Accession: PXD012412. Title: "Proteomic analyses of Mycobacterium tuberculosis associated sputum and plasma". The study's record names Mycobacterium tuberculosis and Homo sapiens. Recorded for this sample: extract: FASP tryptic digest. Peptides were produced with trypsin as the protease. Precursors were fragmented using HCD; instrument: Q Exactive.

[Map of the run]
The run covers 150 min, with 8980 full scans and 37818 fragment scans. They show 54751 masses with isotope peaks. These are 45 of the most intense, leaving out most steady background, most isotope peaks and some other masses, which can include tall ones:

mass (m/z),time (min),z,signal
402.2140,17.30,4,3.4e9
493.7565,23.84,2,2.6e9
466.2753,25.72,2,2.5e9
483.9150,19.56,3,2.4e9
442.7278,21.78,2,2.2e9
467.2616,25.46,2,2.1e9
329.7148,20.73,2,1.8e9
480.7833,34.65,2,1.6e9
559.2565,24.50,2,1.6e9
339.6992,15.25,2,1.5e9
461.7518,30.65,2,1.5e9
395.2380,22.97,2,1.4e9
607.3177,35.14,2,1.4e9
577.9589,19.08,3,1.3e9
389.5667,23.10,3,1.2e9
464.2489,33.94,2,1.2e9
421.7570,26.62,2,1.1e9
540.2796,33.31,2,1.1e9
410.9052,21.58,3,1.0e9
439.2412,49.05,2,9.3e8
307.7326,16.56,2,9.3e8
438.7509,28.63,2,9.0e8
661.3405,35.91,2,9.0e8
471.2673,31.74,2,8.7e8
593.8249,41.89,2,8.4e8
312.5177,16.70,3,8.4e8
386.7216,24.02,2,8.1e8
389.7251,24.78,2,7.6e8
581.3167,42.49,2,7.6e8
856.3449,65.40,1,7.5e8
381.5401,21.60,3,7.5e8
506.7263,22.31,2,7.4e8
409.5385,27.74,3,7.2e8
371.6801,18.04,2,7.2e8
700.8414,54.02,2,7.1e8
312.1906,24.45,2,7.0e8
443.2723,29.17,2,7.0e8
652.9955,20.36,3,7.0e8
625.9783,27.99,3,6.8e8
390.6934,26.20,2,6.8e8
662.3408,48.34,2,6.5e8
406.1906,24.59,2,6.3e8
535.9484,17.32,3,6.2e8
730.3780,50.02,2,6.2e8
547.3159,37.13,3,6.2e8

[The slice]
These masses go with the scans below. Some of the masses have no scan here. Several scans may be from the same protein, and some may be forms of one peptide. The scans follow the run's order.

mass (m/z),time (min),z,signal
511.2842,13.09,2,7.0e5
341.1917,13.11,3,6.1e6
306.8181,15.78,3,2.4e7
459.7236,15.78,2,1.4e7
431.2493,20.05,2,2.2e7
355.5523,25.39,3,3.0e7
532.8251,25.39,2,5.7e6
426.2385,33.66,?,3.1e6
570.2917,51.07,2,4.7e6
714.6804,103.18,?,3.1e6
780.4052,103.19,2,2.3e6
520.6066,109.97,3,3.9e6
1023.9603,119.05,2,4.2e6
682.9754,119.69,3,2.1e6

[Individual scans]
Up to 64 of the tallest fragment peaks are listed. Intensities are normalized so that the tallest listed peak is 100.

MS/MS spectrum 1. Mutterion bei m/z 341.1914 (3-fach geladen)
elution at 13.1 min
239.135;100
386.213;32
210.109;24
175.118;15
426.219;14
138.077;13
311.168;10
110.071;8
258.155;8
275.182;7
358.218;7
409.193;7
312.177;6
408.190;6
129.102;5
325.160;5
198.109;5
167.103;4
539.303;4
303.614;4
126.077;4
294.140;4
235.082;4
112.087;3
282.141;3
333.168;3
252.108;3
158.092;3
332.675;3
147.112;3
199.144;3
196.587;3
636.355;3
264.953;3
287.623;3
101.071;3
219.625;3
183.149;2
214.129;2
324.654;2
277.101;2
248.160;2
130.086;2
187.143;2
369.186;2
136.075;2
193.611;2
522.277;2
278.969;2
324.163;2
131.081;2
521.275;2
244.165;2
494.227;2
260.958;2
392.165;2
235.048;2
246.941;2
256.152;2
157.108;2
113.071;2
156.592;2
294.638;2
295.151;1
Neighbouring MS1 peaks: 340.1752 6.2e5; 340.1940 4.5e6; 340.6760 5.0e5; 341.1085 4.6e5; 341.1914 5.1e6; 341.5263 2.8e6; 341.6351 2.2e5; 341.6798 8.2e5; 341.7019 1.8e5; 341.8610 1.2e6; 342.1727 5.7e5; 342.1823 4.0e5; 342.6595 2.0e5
Sequence: RTQPLNHR, very strong
Explained peaks: imm(Q) at 101.071 | imm(H) at 110.071 | imm(R-NH3) at 112.087 | y2++ at 156.592 | y1-H2O at 157.108 | y1-NH3 at 158.092 | y1 at 175.118 | b3++ at 193.611 | b2 at 258.155 | y2-NH3 at 295.151 | y2 at 312.177 | a3 at 358.218 | b3-NH3 at 369.186 | b3 at 386.213 | y3-NH3 at 409.193 | y3 at 426.219 | y4-NH3 at 522.277 | y4 at 539.303 | y5 at 636.355

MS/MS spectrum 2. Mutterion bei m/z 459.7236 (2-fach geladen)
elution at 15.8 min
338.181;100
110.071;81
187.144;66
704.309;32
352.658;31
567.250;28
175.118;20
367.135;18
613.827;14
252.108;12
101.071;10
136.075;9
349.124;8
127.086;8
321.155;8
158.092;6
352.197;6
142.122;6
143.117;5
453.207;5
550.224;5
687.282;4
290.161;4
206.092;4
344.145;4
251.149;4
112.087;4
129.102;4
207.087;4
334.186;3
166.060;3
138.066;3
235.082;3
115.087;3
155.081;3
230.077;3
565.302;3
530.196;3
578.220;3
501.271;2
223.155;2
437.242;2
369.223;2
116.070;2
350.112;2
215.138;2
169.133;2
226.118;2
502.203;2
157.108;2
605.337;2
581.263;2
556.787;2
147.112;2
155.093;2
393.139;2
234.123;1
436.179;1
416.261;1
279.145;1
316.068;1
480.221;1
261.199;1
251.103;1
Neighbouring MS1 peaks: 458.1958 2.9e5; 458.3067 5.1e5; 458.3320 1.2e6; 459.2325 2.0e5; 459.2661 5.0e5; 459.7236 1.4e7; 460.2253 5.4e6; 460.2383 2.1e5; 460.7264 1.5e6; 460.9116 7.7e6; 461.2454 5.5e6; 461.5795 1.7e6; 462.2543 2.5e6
Sequence: TIHNDYR, very strong
Explained peaks: imm(H) at 110.071 | imm(R-NH3) at 112.087 | imm(Y) at 136.075 | y1-H2O at 157.108 | y1-NH3 at 158.092 | y1 at 175.118 | a2 at 187.144 | b2 at 215.138 | int(IH-CO) at 223.155 | int(ND) at 230.077 | int(IH) at 251.149 | int(HN) at 252.108 | y2-NH3 at 321.155 | b3-H2O at 334.186 | y2 at 338.181 | y5-NH3++ at 344.145 | b3 at 352.197 | y5++ at 352.658 | int(HND) at 367.135 | int(NDY) at 393.139 | y3-NH3 at 436.179 | y3 at 453.207 | int(IHND) at 480.221 | int(HNDY) at 530.196 | y4-NH3 at 550.224 | y4 at 567.250 | b5 at 581.263 | y5-NH3 at 687.282 | y5 at 704.309

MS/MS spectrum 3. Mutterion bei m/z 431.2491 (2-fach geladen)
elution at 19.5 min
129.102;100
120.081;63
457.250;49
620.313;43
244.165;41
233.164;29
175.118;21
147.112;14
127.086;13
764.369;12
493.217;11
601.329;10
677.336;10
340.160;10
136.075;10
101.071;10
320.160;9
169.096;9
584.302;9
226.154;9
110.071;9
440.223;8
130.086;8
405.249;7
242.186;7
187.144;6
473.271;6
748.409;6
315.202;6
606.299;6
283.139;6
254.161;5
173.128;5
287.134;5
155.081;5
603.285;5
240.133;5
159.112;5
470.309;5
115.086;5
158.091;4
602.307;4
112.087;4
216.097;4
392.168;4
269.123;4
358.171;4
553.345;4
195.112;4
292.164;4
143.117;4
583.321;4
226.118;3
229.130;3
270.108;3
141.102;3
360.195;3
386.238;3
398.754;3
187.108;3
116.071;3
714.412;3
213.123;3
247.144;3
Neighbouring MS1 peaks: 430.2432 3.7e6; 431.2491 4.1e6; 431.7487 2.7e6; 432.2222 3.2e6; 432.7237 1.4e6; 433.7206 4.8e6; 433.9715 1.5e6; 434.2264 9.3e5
Sequence: IKYPGQR, very strong
Explained peaks: imm(Q) at 101.071 | imm(R-NH3) at 112.087 | imm(Y) at 136.075 | y1-NH3 at 158.091 | y1 at 175.118 | y4++ at 229.130 | b2 at 242.186 | int(PGQ) at 283.139 | y3 at 360.195 | b3 at 405.249 | y4-NH3 at 440.223 | y4 at 457.250 | y5-NH3 at 603.285 | y5 at 620.313 | y6 at 748.409

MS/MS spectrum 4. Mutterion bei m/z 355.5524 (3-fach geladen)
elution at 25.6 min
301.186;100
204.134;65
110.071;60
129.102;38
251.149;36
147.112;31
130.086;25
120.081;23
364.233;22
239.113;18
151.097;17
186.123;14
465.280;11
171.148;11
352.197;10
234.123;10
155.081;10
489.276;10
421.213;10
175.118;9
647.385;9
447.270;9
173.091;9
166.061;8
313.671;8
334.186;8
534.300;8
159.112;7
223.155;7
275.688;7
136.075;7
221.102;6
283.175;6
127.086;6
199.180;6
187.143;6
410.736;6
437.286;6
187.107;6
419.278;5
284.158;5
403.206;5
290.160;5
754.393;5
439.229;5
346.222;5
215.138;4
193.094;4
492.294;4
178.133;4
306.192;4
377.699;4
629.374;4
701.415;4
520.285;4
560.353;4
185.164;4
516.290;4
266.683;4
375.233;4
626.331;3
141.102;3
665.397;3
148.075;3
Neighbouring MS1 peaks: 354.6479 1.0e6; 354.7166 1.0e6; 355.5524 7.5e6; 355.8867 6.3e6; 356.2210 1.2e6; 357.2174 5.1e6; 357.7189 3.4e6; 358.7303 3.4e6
Sequence: LIHVLNVEK, strong
Explained peaks: imm(H) at 110.071 | y1-H2O at 129.102 | y1-NH3 at 130.086 | y1 at 147.112 | a2 at 199.180 | b3-H2O at 346.222 | b3 at 364.233 | y7-H2O++ at 410.736 | y4 at 489.276 | y6 at 701.415

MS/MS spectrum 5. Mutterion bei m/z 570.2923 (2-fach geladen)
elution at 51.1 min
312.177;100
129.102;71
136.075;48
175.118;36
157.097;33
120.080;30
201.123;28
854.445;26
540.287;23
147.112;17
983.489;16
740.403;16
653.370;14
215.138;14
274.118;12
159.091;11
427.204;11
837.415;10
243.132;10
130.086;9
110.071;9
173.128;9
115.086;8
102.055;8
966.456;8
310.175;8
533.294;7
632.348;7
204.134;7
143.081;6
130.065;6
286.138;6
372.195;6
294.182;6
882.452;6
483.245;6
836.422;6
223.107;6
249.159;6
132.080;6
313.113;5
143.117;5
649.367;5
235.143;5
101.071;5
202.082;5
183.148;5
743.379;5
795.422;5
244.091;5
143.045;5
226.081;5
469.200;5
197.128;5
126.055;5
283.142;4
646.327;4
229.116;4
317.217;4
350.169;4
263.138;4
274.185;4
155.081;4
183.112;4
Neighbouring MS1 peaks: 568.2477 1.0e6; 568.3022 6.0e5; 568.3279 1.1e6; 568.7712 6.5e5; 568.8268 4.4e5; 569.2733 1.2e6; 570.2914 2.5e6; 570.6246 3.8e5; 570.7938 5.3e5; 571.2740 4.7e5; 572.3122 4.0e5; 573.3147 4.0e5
Sequence: [Carbamyl]-LENSLLDHR, strong
Explained peaks: imm(E) at 102.055 | imm(H) at 110.071 | a1 at 129.102 | b1 at 157.097 | int(SL-CO) at 173.128 | y1 at 175.118 | int(SL-H2O) at 183.112 | int(SL) at 201.123 | int(NS) at 202.082 | int(EN-H2O) at 226.081 | int(LD) at 229.116 | int(EN) at 244.091 | b2 at 286.138 | y2 at 312.177 | y3 at 427.204 | b4-H2O at 469.200 | y4 at 540.287 | y5 at 653.370 | y6 at 740.403 | y7-NH3 at 837.415 | y7 at 854.445 | y8-NH3 at 966.456 | y8 at 983.489

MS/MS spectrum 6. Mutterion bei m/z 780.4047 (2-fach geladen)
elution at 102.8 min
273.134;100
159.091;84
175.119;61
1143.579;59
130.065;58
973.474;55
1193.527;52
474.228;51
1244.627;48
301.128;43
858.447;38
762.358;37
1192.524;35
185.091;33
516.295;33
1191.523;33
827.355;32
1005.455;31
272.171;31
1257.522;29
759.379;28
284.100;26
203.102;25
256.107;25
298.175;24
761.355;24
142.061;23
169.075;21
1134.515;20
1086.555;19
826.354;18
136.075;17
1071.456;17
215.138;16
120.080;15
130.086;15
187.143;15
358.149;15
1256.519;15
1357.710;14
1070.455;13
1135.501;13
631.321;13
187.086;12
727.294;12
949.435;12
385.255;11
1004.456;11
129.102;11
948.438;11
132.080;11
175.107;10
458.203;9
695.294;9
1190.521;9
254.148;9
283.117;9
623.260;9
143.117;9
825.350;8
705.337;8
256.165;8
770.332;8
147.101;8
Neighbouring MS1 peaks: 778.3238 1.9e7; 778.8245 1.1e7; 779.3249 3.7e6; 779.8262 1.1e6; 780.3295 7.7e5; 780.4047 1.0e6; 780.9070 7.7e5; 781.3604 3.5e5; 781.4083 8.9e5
Sequence: TTLTGLDVQDMLPR, very strong
Explained peaks: a2 at 175.107 | y1 at 175.119 | b2-H2O at 185.091 | b2 at 203.102 | y2 at 272.171 | b3-H2O at 298.175 | y3 at 385.255 | y4 at 516.295 | y5 at 631.321 | y6 at 759.379 | y7 at 858.447 | y8 at 973.474 | y9 at 1086.555 | y10 at 1143.579 | y11 at 1244.627 | y12 at 1357.710

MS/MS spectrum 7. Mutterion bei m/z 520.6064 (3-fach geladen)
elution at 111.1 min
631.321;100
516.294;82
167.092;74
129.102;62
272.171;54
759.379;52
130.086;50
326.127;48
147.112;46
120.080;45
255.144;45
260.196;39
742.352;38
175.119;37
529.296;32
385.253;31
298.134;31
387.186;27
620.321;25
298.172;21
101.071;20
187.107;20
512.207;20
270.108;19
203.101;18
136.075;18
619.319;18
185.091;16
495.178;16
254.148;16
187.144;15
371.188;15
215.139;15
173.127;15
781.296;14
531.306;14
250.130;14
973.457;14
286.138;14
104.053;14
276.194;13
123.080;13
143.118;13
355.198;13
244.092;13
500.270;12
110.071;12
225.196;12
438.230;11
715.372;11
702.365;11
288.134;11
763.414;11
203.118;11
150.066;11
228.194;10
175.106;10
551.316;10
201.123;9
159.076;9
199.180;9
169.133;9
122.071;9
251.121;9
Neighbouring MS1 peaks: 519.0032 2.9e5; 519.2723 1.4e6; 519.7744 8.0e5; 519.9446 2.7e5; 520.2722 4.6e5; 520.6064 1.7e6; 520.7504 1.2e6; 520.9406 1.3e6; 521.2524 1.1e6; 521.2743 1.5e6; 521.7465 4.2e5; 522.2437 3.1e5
The same neutral mass as scan 6, in a different charge state, but 8 min later. The peaks in common include scan 6's b2, y1, y2, y3, y4, y5 and y6.
Sequence: TTLTGLDVQDMLPR, very strong
Explained peaks: imm(Q) at 101.071 | imm(M) at 104.053 | a2 at 175.106 | y1 at 175.119 | b2-H2O at 185.091 | b2 at 203.101 | y2-NH3 at 255.144 | y2 at 272.171 | int(GLD) at 286.138 | b3-H2O at 298.172 | y6-H2O++ at 371.188 | y3 at 385.253 | int(TGLD) at 387.186 | y4 at 516.294 | y5 at 631.321 | b7 at 702.365 | y6-NH3 at 742.352 | y6 at 759.379

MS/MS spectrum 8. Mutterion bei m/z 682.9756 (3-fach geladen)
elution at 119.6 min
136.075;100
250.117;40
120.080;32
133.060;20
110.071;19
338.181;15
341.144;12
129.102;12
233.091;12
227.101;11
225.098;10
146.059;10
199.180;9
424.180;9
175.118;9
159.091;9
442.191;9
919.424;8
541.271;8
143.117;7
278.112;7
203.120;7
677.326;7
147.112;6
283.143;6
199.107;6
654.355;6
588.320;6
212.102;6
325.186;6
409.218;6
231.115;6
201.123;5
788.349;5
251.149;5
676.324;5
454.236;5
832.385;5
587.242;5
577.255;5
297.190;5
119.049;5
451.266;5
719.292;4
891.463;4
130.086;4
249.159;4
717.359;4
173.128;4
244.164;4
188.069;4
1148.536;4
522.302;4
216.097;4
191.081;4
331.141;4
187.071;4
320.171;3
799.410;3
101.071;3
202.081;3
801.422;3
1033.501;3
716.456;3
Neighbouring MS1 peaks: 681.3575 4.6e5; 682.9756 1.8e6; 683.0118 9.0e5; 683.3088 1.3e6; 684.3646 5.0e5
Sequence: NYPENTYYSNFISHLAN, strong
Explained peaks: imm(H) at 110.071 | imm(F) at 120.080 | y1 at 133.060 | imm(Y) at 136.075 | int(IS-CO) at 173.128 | y2-NH3 at 187.071 | int(PE-CO) at 199.107 | int(IS) at 201.123 | int(SN) at 202.081 | int(NT) at 216.097 | int(SH) at 225.098 | int(PE) at 227.101 | a2 at 250.117 | int(HL) at 251.149 | b2 at 278.112 | int(ISH-H2O) at 320.171 | int(ISH) at 338.181 | int(PEN) at 341.144 | int(SHLA) at 409.218 | int(PENT) at 442.191 | int(ISHL) at 451.266 | y4 at 454.236 | y5 at 541.271 | y6 at 654.355 | b6 at 719.292 | y7 at 801.422 | y10-NH3 at 1148.536

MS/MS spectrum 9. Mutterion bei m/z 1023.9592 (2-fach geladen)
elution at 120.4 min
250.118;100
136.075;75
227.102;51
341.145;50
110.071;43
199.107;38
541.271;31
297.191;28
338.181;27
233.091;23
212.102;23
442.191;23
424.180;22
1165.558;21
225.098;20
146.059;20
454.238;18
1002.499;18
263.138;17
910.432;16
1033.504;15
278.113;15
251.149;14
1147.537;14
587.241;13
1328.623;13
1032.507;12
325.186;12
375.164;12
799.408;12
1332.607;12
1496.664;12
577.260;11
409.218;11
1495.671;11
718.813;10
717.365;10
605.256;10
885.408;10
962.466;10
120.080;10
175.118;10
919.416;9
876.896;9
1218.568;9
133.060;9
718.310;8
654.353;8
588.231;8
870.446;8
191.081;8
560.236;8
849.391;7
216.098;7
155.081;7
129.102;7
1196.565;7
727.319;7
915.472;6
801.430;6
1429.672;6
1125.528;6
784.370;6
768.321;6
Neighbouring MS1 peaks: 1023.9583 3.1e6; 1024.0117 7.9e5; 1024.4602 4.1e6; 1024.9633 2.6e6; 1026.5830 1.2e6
Same neutral mass as scan 8, in a different charge state. Recurring here: that scan's b2, y1, y4, y5, y6 and y7.
Sequence: NYPENTYYSNFISHLAN, very strong
Explained peaks: imm(H) at 110.071 | imm(F) at 120.080 | y1 at 133.060 | imm(Y) at 136.075 | a2 at 250.118 | b2 at 278.113 | int(ISH) at 338.181 | int(PEN) at 341.145 | b3 at 375.164 | int(SHLA) at 409.218 | int(PENT) at 442.191 | y4 at 454.238 | y5 at 541.271 | int(PENTY) at 605.256 | y6 at 654.353 | int(PENTYY) at 768.321 | y7 at 801.430 | y15-NH3++ at 876.896 | y15++ at 885.408 | y8 at 915.472 | y9 at 1002.499 | y10 at 1165.558 | y11 at 1328.623 | y12 at 1429.672

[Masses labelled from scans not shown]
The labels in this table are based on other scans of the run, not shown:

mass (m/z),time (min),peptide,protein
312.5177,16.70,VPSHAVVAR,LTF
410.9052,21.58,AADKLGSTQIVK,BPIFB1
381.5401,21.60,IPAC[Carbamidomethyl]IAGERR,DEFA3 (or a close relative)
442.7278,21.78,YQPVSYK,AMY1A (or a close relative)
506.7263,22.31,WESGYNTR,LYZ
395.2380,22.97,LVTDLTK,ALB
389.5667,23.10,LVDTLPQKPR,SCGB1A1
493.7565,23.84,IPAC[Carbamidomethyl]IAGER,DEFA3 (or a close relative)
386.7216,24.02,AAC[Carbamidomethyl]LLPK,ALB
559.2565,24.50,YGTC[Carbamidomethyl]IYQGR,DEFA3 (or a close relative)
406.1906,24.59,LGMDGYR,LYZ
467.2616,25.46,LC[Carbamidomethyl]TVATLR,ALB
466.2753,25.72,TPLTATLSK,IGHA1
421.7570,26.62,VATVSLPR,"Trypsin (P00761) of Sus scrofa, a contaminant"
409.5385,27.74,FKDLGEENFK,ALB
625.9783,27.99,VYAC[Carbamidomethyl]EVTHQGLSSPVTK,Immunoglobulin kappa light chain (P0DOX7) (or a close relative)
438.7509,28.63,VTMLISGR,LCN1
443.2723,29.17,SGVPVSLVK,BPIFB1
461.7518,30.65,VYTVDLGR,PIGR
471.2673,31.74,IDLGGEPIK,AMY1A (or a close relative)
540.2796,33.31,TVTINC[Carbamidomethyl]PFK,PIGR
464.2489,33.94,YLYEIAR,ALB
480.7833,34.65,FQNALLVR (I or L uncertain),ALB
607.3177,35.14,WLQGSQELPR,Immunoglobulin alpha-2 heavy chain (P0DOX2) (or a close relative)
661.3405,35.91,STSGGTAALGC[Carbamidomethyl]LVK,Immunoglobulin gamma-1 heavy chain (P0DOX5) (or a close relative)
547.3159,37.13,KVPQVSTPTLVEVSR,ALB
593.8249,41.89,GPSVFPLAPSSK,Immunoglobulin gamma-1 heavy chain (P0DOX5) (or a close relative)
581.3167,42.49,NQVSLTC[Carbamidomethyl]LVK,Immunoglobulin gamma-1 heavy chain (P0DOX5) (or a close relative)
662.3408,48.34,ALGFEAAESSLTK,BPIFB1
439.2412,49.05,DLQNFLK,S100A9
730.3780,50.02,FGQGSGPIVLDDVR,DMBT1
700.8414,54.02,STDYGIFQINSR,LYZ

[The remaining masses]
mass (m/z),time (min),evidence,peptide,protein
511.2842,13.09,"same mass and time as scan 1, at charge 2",RTQPLNHR,CA6
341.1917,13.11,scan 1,RTQPLNHR,CA6
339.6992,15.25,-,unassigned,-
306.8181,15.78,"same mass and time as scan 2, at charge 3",TIHNDYR,CA6
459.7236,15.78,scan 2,TIHNDYR,CA6
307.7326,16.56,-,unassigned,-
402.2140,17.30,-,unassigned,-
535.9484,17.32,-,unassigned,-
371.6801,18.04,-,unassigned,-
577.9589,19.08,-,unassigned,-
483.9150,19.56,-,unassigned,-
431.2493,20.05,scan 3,IKYPGQR,CA6
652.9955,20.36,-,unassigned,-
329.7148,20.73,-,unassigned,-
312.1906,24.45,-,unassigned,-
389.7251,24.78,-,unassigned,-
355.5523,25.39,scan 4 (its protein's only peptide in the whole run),LIHVLNVEK,WDR62 (rests on one peptide)
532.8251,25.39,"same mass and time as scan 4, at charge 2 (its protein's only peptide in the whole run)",LIHVLNVEK,WDR62 (rests on one peptide)
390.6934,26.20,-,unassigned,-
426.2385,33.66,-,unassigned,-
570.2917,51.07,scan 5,[Carbamyl]-LENSLLDHR,CA6
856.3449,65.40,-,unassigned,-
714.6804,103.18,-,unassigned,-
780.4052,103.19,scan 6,TTLTGLDVQDMLPR,CA6
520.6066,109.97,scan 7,TTLTGLDVQDMLPR,CA6
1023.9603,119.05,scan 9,NYPENTYYSNFISHLAN,CA6
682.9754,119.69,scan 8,NYPENTYYSNFISHLAN,CA6

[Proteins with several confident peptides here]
- Scans 1, 2, 3, 5, 6, 7, 8 and 9: 6 peptides of Carbonic anhydrase 6 (CA6, P23280). These scans cover residues 170-207, 247-255 and 258-272 of its 308 residues.